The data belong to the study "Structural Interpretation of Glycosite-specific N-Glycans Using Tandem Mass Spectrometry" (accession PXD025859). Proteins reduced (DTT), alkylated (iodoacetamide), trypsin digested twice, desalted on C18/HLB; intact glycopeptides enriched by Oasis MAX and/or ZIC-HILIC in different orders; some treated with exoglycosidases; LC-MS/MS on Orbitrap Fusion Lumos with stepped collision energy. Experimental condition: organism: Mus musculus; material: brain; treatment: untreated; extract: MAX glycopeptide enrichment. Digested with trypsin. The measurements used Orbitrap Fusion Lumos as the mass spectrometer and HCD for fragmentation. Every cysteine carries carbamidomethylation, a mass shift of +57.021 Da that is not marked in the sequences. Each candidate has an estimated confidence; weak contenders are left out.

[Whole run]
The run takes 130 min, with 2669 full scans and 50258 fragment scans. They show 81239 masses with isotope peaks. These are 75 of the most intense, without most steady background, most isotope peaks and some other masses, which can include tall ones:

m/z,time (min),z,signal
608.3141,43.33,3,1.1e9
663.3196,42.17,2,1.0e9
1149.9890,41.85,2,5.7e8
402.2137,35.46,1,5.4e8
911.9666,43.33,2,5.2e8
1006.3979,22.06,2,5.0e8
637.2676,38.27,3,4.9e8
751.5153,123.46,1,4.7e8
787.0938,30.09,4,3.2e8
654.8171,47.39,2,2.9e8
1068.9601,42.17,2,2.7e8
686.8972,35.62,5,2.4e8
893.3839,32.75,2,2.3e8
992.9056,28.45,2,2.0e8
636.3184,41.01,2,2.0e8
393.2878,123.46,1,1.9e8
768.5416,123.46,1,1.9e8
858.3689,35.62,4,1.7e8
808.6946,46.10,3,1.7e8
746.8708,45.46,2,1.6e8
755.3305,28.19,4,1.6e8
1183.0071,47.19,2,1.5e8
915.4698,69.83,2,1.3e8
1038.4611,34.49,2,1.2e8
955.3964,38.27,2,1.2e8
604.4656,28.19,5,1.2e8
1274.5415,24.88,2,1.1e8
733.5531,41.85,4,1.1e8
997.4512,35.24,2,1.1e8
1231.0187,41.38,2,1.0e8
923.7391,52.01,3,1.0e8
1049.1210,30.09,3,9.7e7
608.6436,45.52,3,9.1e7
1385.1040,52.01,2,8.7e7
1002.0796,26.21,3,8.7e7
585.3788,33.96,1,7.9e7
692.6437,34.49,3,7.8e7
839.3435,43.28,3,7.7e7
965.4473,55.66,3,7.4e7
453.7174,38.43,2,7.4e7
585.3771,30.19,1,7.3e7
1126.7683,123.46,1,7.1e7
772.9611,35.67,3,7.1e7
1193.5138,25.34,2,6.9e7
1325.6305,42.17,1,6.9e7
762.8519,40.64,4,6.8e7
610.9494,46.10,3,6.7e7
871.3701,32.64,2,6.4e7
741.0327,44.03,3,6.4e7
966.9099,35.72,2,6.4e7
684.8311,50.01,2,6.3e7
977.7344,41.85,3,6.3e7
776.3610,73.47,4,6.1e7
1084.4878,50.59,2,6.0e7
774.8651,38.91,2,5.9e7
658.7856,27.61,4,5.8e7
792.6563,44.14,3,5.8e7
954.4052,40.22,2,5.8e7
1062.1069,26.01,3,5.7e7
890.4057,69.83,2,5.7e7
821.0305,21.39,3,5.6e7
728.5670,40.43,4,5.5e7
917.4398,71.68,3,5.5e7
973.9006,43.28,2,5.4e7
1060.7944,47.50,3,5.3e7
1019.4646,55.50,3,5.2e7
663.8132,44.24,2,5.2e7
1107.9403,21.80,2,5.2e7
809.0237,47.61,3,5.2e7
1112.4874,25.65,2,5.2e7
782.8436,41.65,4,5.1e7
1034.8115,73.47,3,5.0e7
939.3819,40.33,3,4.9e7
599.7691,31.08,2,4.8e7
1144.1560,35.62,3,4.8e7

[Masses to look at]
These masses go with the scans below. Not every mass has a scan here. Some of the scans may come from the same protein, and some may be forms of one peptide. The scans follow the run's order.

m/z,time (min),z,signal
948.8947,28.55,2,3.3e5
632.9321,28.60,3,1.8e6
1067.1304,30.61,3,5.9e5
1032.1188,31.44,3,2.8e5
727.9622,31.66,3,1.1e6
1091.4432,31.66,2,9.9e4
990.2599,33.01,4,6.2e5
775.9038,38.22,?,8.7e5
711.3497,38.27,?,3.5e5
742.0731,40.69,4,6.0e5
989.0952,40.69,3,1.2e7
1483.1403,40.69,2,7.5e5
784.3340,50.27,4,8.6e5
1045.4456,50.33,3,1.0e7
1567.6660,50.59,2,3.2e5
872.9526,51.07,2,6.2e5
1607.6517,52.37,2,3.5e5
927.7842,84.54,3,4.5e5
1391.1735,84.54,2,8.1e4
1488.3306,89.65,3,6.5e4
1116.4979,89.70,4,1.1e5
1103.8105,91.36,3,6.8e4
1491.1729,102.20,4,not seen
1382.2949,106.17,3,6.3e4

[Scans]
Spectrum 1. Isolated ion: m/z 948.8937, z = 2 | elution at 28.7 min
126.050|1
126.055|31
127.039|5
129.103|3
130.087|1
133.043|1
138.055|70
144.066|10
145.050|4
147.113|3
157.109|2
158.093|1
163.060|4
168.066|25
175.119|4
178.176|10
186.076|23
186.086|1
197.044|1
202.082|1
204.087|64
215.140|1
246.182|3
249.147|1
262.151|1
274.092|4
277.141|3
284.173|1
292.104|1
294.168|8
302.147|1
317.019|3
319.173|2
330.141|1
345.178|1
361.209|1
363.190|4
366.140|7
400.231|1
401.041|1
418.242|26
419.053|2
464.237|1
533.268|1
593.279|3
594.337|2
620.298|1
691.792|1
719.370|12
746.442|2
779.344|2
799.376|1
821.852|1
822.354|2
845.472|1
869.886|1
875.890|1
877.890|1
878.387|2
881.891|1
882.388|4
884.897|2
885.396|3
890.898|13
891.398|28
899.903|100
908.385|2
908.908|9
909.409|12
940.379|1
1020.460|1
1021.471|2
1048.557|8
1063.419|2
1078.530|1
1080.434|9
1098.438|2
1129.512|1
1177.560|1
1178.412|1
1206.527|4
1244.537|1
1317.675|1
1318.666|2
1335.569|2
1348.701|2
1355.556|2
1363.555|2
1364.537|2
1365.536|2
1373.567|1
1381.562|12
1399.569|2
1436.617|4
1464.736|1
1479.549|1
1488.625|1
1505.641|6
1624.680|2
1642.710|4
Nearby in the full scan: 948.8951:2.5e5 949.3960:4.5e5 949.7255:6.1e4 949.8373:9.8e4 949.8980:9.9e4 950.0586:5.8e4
Proposed sequence: RHS[+79.9663]TEGEEGDVSDVGSR
How sure: 95%
Protein: F-box only protein 41 (Fbxo41, Q6NS60)
Marked peaks:
- 175.12: y1
- 262.15: y2
- 319.17: y3
- 418.24: y4
- 533.27: y5
- 620.30: y6
- 719.37: y7
- 1020.46: y10
- 1206.53: y12
- 1335.57: y13
- 1436.62: y14
- 294.17: b2
- 1178.41: b10
- 1479.55: b13
- 157.11: y1-H2O
- 158.09: y1-NH3
- 302.15: y3-NH3
- 400.23: y4-H2O
- 1505.64: y15-H3PO4
- 1642.71: y16-H3PO4
- 821.85: y16-H3PO4^2
- 277.14: b2-NH3
- 363.19: b3-H3PO4
- 464.24: b4-H3PO4
- 593.28: b5-H3PO4
- 779.34: b7-H3PO4
- 908.39: b8-H3PO4
- 1080.43: b10-H3PO4
- 1381.56: b13-H3PO4
- 1624.68: b16-H3PO4
- 899.90: precursor-H3PO4^2
- 940.38: precursor-NH3^2
- 822.35: y16-H3PO4^2 13C
- 1021.47: y10 13C

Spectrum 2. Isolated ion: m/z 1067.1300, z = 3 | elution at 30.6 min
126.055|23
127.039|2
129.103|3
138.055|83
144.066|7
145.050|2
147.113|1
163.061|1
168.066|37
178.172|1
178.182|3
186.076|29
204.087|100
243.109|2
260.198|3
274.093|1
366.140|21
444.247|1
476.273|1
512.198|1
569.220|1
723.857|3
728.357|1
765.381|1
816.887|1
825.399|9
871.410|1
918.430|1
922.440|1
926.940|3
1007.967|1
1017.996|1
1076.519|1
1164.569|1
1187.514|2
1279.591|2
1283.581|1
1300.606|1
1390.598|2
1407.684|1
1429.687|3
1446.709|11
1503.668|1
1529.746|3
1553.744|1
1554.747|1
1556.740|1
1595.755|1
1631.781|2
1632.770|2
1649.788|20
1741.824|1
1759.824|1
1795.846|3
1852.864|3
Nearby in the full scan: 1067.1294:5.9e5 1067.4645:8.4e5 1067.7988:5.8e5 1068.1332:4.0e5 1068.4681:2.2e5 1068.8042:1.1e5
Proposed sequence: NQKDEINETDLK carrying about 1753 Da of N-glycan of unsettled composition
How sure: 90%
Protein: Amino acid transporter heavy chain SLC3A2 (Slc3a2, P10852)
Marked peaks:
- 147.11: y1
- 260.20: y2
- 476.27: y4
- 1076.52: y9
- 243.11: b2
- 728.36: b6
- 1187.51: b10
- 1300.61: b11
- 129.10: y1-H2O
- 1283.58: b11-NH3
- 138.06: HexNAc fragment oxonium
- 144.07: HexNAc fragment oxonium
- 168.07: HexNAc-2H2O oxonium
- 186.08: HexNAc-H2O oxonium
- 204.09: HexNAc oxonium
- 366.14: HexHexNAc oxonium
- 512.20: HexHexNAcFuc oxonium
- 723.86: Y0^2
- 825.40: Y1^2
- 926.94: Y2^2
- 1007.97: Y3^2
- 1446.71: Y0
- 1649.79: Y1
- 1795.85: Y1+Fuc
- 1852.86: Y2

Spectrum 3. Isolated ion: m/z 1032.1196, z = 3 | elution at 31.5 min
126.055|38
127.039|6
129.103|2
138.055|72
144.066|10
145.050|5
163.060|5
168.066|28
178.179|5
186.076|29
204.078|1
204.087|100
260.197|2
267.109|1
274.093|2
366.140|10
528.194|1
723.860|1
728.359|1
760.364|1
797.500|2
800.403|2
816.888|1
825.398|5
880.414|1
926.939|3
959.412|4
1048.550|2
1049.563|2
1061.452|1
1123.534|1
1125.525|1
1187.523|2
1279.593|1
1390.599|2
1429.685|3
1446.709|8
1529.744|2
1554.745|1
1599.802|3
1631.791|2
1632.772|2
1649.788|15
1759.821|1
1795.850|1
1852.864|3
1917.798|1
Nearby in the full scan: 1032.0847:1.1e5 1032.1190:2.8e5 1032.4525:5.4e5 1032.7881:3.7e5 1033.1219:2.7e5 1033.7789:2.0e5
Proposed sequence: no confident match

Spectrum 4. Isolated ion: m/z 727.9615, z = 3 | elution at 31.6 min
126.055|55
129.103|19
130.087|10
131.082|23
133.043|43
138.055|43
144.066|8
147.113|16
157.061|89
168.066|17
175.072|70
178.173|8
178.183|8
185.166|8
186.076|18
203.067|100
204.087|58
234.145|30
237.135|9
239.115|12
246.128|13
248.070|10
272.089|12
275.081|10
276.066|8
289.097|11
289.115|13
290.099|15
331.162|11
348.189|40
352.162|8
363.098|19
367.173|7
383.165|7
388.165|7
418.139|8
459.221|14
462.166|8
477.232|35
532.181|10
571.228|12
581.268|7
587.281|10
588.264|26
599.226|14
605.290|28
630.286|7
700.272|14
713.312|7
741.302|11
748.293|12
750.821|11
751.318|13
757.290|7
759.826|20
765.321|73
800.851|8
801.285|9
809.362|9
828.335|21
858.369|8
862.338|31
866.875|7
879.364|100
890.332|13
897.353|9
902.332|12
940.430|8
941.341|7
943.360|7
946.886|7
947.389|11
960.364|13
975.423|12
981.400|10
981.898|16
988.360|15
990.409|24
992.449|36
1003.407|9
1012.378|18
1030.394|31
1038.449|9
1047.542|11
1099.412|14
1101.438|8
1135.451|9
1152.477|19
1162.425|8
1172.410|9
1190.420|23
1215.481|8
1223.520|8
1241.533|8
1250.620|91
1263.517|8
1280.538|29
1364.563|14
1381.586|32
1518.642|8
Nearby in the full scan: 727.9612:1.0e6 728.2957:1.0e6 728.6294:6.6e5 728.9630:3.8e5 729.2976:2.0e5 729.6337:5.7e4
Proposed sequence: SDSCDVHTGACLNCQENSK
How sure: 99%
Protein: Multiple epidermal growth factor-like domains protein 9 (Megf9, Q8BH27)
Marked peaks:
- 147.11: y1
- 234.15: y2
- 348.19: y3
- 477.23: y4
- 605.29: y5
- 765.32: y6
- 383.17: y6^2
- 879.36: y7
- 992.45: y8
- 1152.48: y9
- 1223.52: y10
- 1280.54: y11
- 1381.59: y12
- 1518.64: y13
- 759.83: y13^2
- 809.36: y14^2
- 866.88: y15^2
- 946.89: y16^2
- 990.41: y17^2
- 203.07: b2
- 290.10: b3
- 801.29: b7
- 902.33: b8
- 1030.39: b10
- 1190.42: b11
- 129.10: y1-H2O
- 130.09: y1-NH3
- 331.16: y3-NH3
- 459.22: y4-H2O
- 587.28: y5-H2O
- 588.26: y5-NH3
- 748.29: y6-NH3
- 862.34: y7-NH3
- 975.42: y8-NH3
- 1135.45: y9-NH3
- 1263.52: y11-NH3
- 1364.56: y12-NH3
- 750.82: y13-H2O^2
- 751.32: y13-NH3^2
- 800.85: y14-NH3^2
- 858.37: y15-NH3^2
- 981.40: y17-H2O^2
- 981.90: y17-NH3^2
- 272.09: b3-H2O
- 941.34: b9-H2O
- 1012.38: b10-H2O
- 1172.41: b11-H2O
- 700.27: b13-H2O^2
- 175.07: a2
- 1162.43: a11
- 237.14: int. VH
- 239.12: int. HT
- 248.07: int. SC
- 275.08: int. NC
- 276.07: int. CD
- 289.10: int. CQ
- 352.16: int. DVH
- 363.10: int. DSC
- 367.17: int. HTGA
- 388.17: int. CLN
- 418.14: int. CQE
- 462.17: int. SCDV
- 532.18: int. NCQE
- 133.04: imm(C(cam))
- 947.39: y16^2 13C

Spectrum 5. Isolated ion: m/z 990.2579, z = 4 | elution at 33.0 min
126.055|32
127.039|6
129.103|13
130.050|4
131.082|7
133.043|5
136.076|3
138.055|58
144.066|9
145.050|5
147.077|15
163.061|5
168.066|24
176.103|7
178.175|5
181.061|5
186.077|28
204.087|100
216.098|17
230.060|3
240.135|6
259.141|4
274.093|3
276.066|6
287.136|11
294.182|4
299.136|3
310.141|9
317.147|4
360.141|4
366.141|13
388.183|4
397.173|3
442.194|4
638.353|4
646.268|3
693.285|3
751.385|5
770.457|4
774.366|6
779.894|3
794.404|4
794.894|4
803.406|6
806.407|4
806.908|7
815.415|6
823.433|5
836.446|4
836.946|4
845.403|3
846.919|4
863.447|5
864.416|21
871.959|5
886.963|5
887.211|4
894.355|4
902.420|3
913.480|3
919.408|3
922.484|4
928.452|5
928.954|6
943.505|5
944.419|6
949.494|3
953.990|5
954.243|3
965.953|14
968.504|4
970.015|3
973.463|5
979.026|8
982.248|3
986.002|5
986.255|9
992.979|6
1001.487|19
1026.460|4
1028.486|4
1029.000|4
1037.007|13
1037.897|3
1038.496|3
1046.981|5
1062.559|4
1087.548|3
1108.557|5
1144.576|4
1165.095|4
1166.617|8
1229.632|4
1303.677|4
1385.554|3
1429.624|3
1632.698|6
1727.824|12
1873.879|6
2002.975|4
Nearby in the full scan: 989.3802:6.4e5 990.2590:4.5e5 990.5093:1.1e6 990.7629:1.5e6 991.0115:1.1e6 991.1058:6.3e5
Proposed sequence: SQKATEFIDYSIEQSHHAILTPLQTHLTMKGSSMK
How sure: 60%
Protein: Prostate and breast cancer overexpressed gene 1 protein (PBOV1, Q9GZY1, Homo sapiens), if the peptide is right
Marked peaks:
- 779.89: y14^2
- 886.96: y16^2
- 943.51: y17^2
- 979.03: y18^2
- 968.50: y34^4
- 216.10: b2
- 1727.82: b15
- 864.42: b15^2
- 1001.49: b17^2
- 1037.01: b18^2
- 913.48: b24^3
- 129.10: y1-H2O
- 970.02: y18-H2O^2
- 774.37: b7-H2O
- 388.18: b7-NH3^2
- 1028.49: b18-NH3^2
- 986.00: precursor-NH3^4
- 136.08: imm(Y)
- 986.26: precursor-NH3^4 13C

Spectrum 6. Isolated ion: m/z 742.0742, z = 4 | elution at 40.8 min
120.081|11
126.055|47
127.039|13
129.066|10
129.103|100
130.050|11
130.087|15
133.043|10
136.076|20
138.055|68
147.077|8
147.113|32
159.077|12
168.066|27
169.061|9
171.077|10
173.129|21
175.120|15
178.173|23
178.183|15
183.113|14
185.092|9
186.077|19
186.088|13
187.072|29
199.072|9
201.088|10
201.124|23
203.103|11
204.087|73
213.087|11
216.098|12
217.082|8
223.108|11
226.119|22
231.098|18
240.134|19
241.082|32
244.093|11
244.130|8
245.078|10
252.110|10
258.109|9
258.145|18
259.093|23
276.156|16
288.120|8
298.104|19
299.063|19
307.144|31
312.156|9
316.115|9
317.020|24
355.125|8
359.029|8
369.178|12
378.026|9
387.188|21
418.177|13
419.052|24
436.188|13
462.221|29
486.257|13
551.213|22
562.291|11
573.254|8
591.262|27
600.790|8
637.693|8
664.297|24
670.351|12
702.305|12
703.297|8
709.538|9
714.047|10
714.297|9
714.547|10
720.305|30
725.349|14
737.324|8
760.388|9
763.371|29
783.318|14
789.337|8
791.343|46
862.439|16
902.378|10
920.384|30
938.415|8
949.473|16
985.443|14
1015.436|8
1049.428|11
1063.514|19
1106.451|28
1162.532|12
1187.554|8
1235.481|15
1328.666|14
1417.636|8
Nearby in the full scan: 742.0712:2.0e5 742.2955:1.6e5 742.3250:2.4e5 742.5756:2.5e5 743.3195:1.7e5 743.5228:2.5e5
Proposed sequence: VTEGVTEEEDKEAQGQEGEEAEEGEEK
How sure: 99%
Protein: Neurofilament heavy polypeptide (Nefh, P19246)
Marked peaks:
- 147.11: y1
- 276.16: y2
- 203.10: y3^2
- 462.22: y4
- 591.26: y5
- 720.31: y6
- 791.34: y7
- 920.38: y8
- 1049.43: y9
- 1106.45: y10
- 201.12: b2
- 387.19: b4
- 486.26: b5
- 1417.64: b13
- 129.10: y1-H2O
- 130.09: y1-NH3
- 258.15: y2-H2O
- 573.25: y5-H2O
- 902.38: y8-H2O
- 183.11: b2-H2O
- 312.16: b3-H2O
- 369.18: b4-H2O
- 173.13: a2
- 288.12: int. TEG
- 298.10: int. EGE-H2O
- 316.12: int. EGE

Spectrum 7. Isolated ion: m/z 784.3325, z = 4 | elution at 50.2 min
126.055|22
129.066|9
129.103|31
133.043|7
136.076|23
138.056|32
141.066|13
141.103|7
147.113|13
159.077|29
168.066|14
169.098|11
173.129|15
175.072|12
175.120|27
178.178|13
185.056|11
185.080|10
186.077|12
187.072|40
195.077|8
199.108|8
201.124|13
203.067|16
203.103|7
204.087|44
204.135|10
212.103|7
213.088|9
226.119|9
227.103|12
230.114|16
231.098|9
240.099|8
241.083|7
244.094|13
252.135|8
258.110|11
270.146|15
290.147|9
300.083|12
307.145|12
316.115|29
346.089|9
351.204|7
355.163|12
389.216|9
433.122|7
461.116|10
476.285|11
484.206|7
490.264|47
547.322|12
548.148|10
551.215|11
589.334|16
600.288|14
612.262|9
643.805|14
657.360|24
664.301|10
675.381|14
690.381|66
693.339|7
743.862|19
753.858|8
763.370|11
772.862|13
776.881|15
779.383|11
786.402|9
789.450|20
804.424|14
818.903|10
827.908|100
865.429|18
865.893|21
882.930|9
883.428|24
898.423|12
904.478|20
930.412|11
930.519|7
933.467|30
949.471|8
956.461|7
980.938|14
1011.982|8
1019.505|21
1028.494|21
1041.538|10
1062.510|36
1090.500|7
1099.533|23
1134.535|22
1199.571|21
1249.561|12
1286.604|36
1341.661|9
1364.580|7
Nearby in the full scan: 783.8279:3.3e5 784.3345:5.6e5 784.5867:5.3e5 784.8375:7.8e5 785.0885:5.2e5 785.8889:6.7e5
Proposed sequence: GGQDDDDAETGLTEGEGEGEEEKEPENLGK
How sure: 90%
Protein: Synaptotagmin-2 (Syt2, P46097)
Marked peaks:
- 147.11: y1
- 204.14: y2
- 657.36: y6
- 786.40: y7
- 772.86: y14^2
- 865.89: y16^2
- 930.41: y17^2
- 980.94: y18^2
- 129.10: y1-H2O

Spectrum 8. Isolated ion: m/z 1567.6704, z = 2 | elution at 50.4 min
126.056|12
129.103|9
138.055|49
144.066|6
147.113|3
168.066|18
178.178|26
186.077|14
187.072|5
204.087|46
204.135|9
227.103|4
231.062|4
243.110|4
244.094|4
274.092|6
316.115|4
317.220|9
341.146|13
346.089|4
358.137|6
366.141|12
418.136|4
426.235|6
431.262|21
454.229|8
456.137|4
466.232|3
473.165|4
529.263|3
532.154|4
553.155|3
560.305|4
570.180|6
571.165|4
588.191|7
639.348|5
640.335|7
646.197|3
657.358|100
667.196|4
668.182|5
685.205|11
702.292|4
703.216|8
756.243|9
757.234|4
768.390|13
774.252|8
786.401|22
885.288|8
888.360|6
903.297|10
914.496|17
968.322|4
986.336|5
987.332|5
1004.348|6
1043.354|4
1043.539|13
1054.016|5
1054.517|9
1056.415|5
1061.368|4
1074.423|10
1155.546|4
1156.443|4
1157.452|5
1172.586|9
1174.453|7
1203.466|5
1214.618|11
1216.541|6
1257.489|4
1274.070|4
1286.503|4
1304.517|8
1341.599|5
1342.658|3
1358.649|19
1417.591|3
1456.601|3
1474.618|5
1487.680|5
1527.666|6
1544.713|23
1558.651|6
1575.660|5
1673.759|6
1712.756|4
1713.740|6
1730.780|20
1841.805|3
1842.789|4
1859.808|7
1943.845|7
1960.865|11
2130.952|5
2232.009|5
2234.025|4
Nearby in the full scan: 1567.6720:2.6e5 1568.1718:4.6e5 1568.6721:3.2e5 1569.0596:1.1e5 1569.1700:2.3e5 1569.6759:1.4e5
Same neutral mass as scan 7, in a different charge state and at about the same time. The peaks in common include that scan's y1, y2, y6 and y7.
Proposed sequence: GGQDDDDAETGLTEGEGEGEEEKEPENLGK
How sure: 99%
Protein: Synaptotagmin-2 (Syt2, P46097)
Marked peaks:
- 147.11: y1
- 204.14: y2
- 317.22: y3
- 431.26: y4
- 560.31: y5
- 657.36: y6
- 786.40: y7
- 914.50: y8
- 1043.54: y9
- 1172.59: y10
- 1358.65: y12
- 1487.68: y13
- 1544.71: y14
- 1673.76: y15
- 1730.78: y16
- 1859.81: y17
- 1960.87: y18
- 2232.01: y21
- 1274.07: y24^2
- 243.11: b3
- 358.14: b4
- 473.17: b5
- 588.19: b6
- 703.22: b7
- 774.25: b8
- 903.30: b9
- 1004.35: b10
- 1061.37: b11
- 1174.45: b12
- 129.10: y1-H2O
- 639.35: y6-H2O
- 640.34: y6-NH3
- 768.39: y7-H2O
- 1155.55: y10-NH3
- 1712.76: y16-H2O
- 1713.74: y16-NH3
- 1841.81: y17-H2O
- 1842.79: y17-NH3
- 1943.85: y18-NH3
- 456.14: b5-NH3
- 570.18: b6-H2O
- 571.17: b6-NH3
- 685.21: b7-H2O
- 756.24: b8-H2O
- 757.23: b8-NH3
- 885.29: b9-H2O
- 986.34: b10-H2O
- 1043.35: b11-H2O
- 1156.44: b12-H2O
- 1257.49: b13-H2O
- 1558.65: precursor-H2O^2
- 187.07: int. DA
- 227.10: int. EP
- 231.06: int. DD
- 244.09: int. QD
- 316.12: int. DAE
- 341.15: int. PEN
- 346.09: int. DDD
- 454.23: int. PENL
- 987.33: b10-H2O 13C
- 1157.45: b12-H2O 13C

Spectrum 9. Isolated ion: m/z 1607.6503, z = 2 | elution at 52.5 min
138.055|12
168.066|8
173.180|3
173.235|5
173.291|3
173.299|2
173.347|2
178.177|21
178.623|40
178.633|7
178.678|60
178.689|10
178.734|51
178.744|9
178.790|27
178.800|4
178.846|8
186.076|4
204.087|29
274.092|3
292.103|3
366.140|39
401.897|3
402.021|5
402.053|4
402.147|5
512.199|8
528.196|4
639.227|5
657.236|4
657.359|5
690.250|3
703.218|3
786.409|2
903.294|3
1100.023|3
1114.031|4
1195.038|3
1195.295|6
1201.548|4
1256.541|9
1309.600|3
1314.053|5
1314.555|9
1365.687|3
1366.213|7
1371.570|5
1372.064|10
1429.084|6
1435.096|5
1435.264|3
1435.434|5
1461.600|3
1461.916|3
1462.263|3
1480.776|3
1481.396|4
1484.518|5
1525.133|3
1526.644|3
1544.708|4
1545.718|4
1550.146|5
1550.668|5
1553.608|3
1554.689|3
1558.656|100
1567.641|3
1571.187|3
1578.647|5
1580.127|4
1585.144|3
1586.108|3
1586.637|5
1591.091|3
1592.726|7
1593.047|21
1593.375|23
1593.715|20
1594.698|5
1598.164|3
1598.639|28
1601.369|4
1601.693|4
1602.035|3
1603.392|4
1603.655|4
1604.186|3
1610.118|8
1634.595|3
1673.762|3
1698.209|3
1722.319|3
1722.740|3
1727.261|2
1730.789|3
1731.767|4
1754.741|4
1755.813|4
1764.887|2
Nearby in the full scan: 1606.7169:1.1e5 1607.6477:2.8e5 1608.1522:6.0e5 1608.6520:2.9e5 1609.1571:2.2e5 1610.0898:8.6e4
Proposed sequence: GGQDDDDAETGLT[+79.9663]EGEGEGEEEKEPENLGK
How sure: 40%
Also possible: GGQDDDDAET[+79.9663]GLTEGEGEGEEEKEPENLGK (20%)
Protein: Synaptotagmin-2 (Syt2, P46097), if the peptide is right
Marked peaks, assuming the first:
- 657.36: y6
- 786.41: y7
- 1544.71: y14
- 1673.76: y15
- 1730.79: y16
- 1256.54: y23^2
- 1314.05: y24^2
- 1371.57: y25^2
- 1429.08: y26^2
- 703.22: b7
- 903.29: b9
- 1484.52: b14
- 1558.66: precursor-H3PO4^2
- 1598.64: precursor-H2O^2
- 1314.56: y24^2 13C
- 1372.06: y25^2 13C
- 1545.72: y14 13C

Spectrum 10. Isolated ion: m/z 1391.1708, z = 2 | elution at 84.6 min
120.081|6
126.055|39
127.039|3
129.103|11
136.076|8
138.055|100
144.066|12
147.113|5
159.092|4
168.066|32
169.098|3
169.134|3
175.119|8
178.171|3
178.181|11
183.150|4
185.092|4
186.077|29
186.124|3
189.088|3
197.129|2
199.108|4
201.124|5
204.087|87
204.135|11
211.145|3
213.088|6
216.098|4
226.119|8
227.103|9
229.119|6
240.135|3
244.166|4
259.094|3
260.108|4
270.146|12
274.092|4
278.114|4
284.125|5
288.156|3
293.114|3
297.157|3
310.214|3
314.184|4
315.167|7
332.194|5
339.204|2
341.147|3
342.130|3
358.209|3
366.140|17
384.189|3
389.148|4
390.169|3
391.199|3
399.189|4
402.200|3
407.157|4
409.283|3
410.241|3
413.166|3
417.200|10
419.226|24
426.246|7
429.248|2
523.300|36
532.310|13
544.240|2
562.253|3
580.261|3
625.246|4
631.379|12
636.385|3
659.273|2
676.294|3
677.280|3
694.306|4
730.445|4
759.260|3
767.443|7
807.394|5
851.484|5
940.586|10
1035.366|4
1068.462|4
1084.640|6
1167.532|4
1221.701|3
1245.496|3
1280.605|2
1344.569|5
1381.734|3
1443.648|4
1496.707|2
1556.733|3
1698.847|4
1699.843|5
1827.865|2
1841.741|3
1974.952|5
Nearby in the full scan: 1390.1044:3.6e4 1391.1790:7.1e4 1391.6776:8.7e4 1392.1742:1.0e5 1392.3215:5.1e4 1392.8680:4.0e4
Proposed sequence: STVEYNIFEGMECHGSPLVVISQGK
How sure: 99%
Protein: Dihydropyrimidinase-related protein 1 (Crmp1, P97427)
Marked peaks:
- 147.11: y1
- 204.14: y2
- 332.19: y3
- 419.23: y4
- 532.31: y5
- 631.38: y6
- 730.45: y7
- 940.59: y9
- 1084.64: y11
- 1221.70: y12
- 1381.73: y13
- 1698.85: y16
- 1827.87: y17
- 1974.95: y18
- 189.09: b2
- 288.16: b3
- 417.20: b4
- 580.26: b5
- 694.31: b6
- 807.39: b7
- 1841.74: b16
- 129.10: y1-H2O
- 186.12: y2-H2O
- 314.18: y3-H2O
- 315.17: y3-NH3
- 402.20: y4-NH3
- 270.15: b3-H2O
- 399.19: b4-H2O
- 562.25: b5-H2O
- 676.29: b6-H2O
- 677.28: b6-NH3
- 1280.61: b23-H2O^2
- 310.21: int. PLV
- 389.15: int. EYN-H2O
- 391.20: int. YNI
- 407.16: int. EYN
- 409.28: int. PLVV
- 120.08: imm(F)
- 136.08: imm(Y)
- 1699.84: y16 13C

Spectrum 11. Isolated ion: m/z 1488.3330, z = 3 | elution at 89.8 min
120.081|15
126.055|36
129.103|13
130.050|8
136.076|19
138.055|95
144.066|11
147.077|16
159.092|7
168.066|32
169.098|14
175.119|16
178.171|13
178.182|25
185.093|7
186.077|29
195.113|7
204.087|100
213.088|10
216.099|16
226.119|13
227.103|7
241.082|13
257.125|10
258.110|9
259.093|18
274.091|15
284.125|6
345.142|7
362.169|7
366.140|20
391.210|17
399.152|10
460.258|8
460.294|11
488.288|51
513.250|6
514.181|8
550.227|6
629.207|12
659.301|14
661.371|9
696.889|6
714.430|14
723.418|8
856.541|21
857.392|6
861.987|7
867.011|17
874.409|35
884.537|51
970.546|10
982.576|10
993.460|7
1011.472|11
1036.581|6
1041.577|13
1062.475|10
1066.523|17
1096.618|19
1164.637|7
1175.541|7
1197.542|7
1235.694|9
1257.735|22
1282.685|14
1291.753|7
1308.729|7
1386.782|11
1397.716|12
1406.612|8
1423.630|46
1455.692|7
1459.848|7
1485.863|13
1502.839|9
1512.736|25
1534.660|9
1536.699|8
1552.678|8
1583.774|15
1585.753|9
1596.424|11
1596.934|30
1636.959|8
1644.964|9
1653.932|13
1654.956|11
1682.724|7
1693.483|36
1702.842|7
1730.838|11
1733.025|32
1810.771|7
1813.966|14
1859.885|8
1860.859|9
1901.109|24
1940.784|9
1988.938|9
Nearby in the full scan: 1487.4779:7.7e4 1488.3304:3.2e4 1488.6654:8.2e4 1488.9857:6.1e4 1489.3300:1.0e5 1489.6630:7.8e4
Proposed sequence: SFRPLLGLPDADDDAFEEYSADVEEEEPEADHPQMGVSQQ
How sure: 90%
Protein: Maturin (Mturn, Q8CGA4)
Marked peaks:
- 147.08: y1
- 362.17: y3
- 874.41: y8
- 1011.47: y9
- 1197.54: y11
- 1423.63: y13
- 1552.68: y14
- 1810.77: y16
- 391.21: b3
- 714.43: b6
- 884.54: b8
- 1096.62: b10
- 1282.69: b12
- 1397.72: b13
- 1512.74: b14
- 1583.77: b15
- 1730.84: b16
- 1859.89: b17
- 1988.94: b18
- 130.05: y1-NH3
- 257.13: y2-H2O
- 258.11: y2-NH3
- 345.14: y3-NH3
- 857.39: y8-NH3
- 993.46: y9-H2O
- 1406.61: y13-NH3
- 1534.66: y14-H2O
- 856.54: a8
- 1702.84: a16
- 284.13: int. PDA
- 399.15: int. PDAD
- 513.25: int. PQMGV
- 514.18: int. PDADD
- 550.23: int. PEADH
- 629.21: int. PDADDD
- 120.08: imm(F)
- 136.08: imm(Y)

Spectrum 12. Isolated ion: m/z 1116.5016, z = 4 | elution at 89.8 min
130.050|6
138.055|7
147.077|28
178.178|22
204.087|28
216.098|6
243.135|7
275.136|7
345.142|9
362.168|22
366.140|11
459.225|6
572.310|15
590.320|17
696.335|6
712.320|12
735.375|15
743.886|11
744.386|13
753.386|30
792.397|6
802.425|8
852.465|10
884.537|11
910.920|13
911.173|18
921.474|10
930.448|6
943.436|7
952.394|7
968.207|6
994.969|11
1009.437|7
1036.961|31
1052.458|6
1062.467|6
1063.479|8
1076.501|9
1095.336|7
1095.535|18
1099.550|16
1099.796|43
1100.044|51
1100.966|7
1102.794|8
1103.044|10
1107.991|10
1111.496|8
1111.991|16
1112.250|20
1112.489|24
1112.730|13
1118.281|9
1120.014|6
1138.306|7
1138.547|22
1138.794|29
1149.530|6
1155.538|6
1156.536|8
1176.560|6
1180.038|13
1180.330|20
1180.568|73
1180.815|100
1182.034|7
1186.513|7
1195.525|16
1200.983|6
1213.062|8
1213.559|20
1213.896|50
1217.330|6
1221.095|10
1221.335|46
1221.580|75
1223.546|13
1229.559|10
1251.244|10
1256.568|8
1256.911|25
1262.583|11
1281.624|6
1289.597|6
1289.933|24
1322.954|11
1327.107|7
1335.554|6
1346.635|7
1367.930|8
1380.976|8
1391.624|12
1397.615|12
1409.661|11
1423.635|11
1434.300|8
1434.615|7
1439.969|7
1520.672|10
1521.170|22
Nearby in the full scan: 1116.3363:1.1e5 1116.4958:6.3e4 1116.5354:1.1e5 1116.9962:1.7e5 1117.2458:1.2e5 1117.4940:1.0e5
Same neutral mass as scan 11, at another charge and at about the same time. The peaks in common include that scan's b8, y1, y3 and y13.
Proposed sequence: SFRPLLGLPDADDDAFEEYSADVEEEEPEADHPQMGVSQQ
How sure: 90%
Protein: Maturin (Mturn, Q8CGA4)
Marked peaks:
- 147.08: y1
- 275.14: y2
- 362.17: y3
- 1423.64: y13
- 712.32: y13^2
- 884.54: b8
- 792.40: b15^2
- 930.45: b17^2
- 994.97: b18^2
- 1076.50: b19^2
- 1120.01: b20^2
- 1155.54: b21^2
- 1262.58: b23^2
- 1327.11: b24^2
- 1391.62: b25^2
- 1520.67: b27^2
- 1367.93: b37^3
- 130.05: y1-NH3
- 345.14: y3-NH3
- 1111.50: b20-NH3^2
- 1111.99: precursor-H2O^4
- 1112.25: precursor-H2O^4 13C
- 1521.17: b27^2 13C

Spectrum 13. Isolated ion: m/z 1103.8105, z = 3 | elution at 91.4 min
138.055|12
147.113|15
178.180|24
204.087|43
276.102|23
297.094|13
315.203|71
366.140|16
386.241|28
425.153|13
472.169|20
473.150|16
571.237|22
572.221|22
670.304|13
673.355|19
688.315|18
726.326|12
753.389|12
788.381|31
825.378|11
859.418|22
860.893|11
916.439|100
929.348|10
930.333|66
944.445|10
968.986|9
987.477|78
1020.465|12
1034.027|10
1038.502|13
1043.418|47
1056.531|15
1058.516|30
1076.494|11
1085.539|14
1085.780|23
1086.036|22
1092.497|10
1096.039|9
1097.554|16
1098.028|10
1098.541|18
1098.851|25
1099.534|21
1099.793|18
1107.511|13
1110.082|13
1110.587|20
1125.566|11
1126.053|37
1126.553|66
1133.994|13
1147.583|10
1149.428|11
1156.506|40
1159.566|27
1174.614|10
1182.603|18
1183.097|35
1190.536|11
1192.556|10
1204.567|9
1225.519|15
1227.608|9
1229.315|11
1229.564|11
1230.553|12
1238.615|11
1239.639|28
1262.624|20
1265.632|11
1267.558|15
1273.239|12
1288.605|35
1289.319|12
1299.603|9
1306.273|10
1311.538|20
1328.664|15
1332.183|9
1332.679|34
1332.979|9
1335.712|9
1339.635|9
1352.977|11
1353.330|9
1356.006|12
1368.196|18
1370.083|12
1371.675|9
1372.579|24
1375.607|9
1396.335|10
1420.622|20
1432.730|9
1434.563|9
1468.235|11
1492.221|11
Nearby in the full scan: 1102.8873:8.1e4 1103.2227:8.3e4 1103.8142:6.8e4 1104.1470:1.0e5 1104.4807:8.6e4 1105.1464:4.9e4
Proposed sequence: ELDQTTPQYMENMEQVFEQCQQFEEK
How sure: 60%
Protein: Protein kinase C and casein kinase substrate in neurons 2 (Pacsin2, A0A2R8W6S4), if the peptide is right
Marked peaks:
- 147.11: y1
- 1225.52: y9
- 1372.58: y10
- 1311.54: y20^2
- 688.32: b6
- 1076.49: b9
- 670.30: b6-H2O

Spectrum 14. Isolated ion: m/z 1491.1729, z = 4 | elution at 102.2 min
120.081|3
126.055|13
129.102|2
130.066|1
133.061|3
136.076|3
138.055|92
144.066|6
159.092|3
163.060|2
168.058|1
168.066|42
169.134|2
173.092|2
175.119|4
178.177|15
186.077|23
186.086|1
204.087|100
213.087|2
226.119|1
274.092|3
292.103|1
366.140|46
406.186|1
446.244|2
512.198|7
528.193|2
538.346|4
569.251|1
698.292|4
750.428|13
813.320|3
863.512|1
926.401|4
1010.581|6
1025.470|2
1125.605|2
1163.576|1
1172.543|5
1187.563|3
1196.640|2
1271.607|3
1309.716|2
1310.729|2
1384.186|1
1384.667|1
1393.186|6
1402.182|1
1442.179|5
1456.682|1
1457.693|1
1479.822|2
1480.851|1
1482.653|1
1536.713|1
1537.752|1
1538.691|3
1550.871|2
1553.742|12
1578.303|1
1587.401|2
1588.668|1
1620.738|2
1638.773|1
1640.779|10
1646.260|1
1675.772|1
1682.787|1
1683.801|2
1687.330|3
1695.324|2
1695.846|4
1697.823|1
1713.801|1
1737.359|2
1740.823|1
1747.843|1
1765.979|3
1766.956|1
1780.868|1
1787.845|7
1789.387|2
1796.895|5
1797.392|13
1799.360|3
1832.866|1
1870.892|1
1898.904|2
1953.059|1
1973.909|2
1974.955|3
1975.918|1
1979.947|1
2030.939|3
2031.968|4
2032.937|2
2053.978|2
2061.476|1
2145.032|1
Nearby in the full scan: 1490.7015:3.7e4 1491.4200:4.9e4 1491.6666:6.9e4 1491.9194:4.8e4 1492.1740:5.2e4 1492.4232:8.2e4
Proposed sequence: FLNATGSQWCSWSVSQAGLLADFIPDHLLR carrying about 2571 Da of N-glycan of unsettled composition, taking the precursor as the M+1 isotope peak
How sure: 90%
Protein: Amino acid transporter heavy chain SLC3A2 (Slc3a2, P10852)
Marked peaks:
- 175.12: y1
- 538.35: y4
- 750.43: y6
- 863.51: y7
- 1010.58: y8
- 1125.61: y9
- 1196.64: y10
- 1309.72: y11
- 1479.82: y13
- 1550.87: y14
- 1765.98: y16
- 446.24: b4
- 138.06: HexNAc fragment oxonium
- 144.07: HexNAc fragment oxonium
- 168.07: HexNAc-2H2O oxonium
- 186.08: HexNAc-H2O oxonium
- 204.09: HexNAc oxonium
- 274.09: NeuAc-H2O oxonium
- 292.10: NeuAc oxonium
- 366.14: HexHexNAc oxonium
- 512.20: HexHexNAcFuc oxonium
- 528.19: Hex2HexNAc oxonium
- 1695.32: Y0^2
- 1796.90: Y1^2
- 173.09: int. AT
- 186.09: int. NA
- 213.09: int. PD
- 120.08: imm(F)
- 159.09: imm(W)
- 1310.73: y11 13C
- 1797.39: Y1^2 13C

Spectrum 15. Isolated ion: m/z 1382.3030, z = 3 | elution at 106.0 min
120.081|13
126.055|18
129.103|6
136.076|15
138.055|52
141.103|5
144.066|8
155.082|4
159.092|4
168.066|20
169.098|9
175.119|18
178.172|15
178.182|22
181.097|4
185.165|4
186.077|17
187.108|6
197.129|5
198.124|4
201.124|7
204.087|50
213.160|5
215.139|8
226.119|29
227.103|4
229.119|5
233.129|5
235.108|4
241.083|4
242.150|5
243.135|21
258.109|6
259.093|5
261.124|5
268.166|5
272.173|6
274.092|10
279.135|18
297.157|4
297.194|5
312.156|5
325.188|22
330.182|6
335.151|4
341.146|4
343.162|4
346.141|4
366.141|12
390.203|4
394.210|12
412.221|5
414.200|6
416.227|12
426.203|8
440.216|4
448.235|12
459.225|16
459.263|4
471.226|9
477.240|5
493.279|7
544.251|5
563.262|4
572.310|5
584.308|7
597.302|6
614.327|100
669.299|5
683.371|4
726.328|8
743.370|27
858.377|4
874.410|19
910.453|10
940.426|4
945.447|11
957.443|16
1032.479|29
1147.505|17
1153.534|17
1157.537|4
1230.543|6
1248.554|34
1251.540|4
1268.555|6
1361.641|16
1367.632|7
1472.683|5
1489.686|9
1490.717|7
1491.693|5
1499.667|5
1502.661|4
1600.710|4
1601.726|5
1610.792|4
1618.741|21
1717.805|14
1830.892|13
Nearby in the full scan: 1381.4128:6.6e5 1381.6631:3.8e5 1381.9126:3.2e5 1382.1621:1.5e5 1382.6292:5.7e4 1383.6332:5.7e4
Proposed sequence: DVAGASWGNVSGEEEEEEDGPAVLVEQLTDSAMEPTGPSR
How sure: 90%
Protein: Guanine nucleotide-binding protein-like 1 (Gnl1, P36916)
Marked peaks:
- 175.12: y1
- 416.23: y4
- 614.33: y6
- 743.37: y7
- 874.41: y8
- 945.45: y9
- 1032.48: y10
- 1147.51: y11
- 1248.55: y12
- 1361.64: y13
- 1489.69: y14
- 1618.74: y15
- 1717.81: y16
- 1830.89: y17
- 343.16: b4
- 414.20: b5
- 858.38: b9
- 957.44: b10
- 1230.54: b13
- 597.30: y6-NH3
- 1472.68: y14-NH3
- 1601.73: y15-NH3
- 669.30: b7-H2O
- 726.33: b8-H2O
- 940.43: b10-NH3
- 187.11: a2
- 226.12: int. GPA
- 268.17: int. PAV
- 325.19: int. GPAV
- 341.15: int. DGPA
- 440.22: int. PTGPS
- 159.09: imm(W)

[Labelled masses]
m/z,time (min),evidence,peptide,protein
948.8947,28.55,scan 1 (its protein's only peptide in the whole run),RHS[+79.9663]TEGEEGDVSDVGSR,Fbxo41 (rests on one peptide)
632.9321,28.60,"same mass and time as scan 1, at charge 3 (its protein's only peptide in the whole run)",RHS[+79.9663]TEGEEGDVSDVGSR,Fbxo41 (rests on one peptide)
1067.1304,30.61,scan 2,NQKDEINETDLK carrying about 1753 Da of N-glycan of unsettled composition,Slc3a2
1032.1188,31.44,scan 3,unknown,-
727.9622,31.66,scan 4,SDSCDVHTGACLNCQENSK,Megf9
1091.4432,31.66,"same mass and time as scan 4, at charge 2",SDSCDVHTGACLNCQENSK,Megf9
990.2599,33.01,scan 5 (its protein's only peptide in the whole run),SQKATEFIDYSIEQSHHAILTPLQTHLTMKGSSMK (uncertain),"PBOV1, if the peptide is right (rests on one peptide)"
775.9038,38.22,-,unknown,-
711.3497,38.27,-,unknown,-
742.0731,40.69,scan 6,VTEGVTEEEDKEAQGQEGEEAEEGEEK,Nefh
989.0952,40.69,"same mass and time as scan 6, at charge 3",VTEGVTEEEDKEAQGQEGEEAEEGEEK,Nefh
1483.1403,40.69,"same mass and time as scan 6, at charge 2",VTEGVTEEEDKEAQGQEGEEAEEGEEK,Nefh
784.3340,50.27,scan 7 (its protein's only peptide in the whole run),GGQDDDDAETGLTEGEGEGEEEKEPENLGK,Syt2 (rests on one peptide)
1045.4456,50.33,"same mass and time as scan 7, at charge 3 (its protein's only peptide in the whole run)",GGQDDDDAETGLTEGEGEGEEEKEPENLGK,Syt2 (rests on one peptide)
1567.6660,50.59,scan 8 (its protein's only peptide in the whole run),GGQDDDDAETGLTEGEGEGEEEKEPENLGK,Syt2 (rests on one peptide)
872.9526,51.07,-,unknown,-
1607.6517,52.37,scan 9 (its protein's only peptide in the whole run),GGQDDDDAETGLT[+79.9663]EGEGEGEEEKEPENLGK (only a guess),"Syt2, if the peptide is right (rests on one peptide)"
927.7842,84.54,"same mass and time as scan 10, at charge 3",STVEYNIFEGMECHGSPLVVISQGK,Crmp1
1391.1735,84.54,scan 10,STVEYNIFEGMECHGSPLVVISQGK,Crmp1
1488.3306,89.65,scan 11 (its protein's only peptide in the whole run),SFRPLLGLPDADDDAFEEYSADVEEEEPEADHPQMGVSQQ,Mturn (rests on one peptide)
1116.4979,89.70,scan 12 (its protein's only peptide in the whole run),SFRPLLGLPDADDDAFEEYSADVEEEEPEADHPQMGVSQQ,Mturn (rests on one peptide)
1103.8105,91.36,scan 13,ELDQTTPQYMENMEQVFEQCQQFEEK (uncertain),"Pacsin2, if the peptide is right"
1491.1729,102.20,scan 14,"FLNATGSQWCSWSVSQAGLLADFIPDHLLR plus an N-glycan near 2571 Da; its composition is open, taking the precursor as the M+1 isotope peak",Slc3a2
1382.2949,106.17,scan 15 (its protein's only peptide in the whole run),DVAGASWGNVSGEEEEEEDGPAVLVEQLTDSAMEPTGPSR,Gnl1 (rests on one peptide)

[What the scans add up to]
- Scans 2 and 14: 2 peptides of Amino acid transporter heavy chain SLC3A2 (Slc3a2, P10852). These scans cover residues 160-171 and 316-345 of its 526 residues.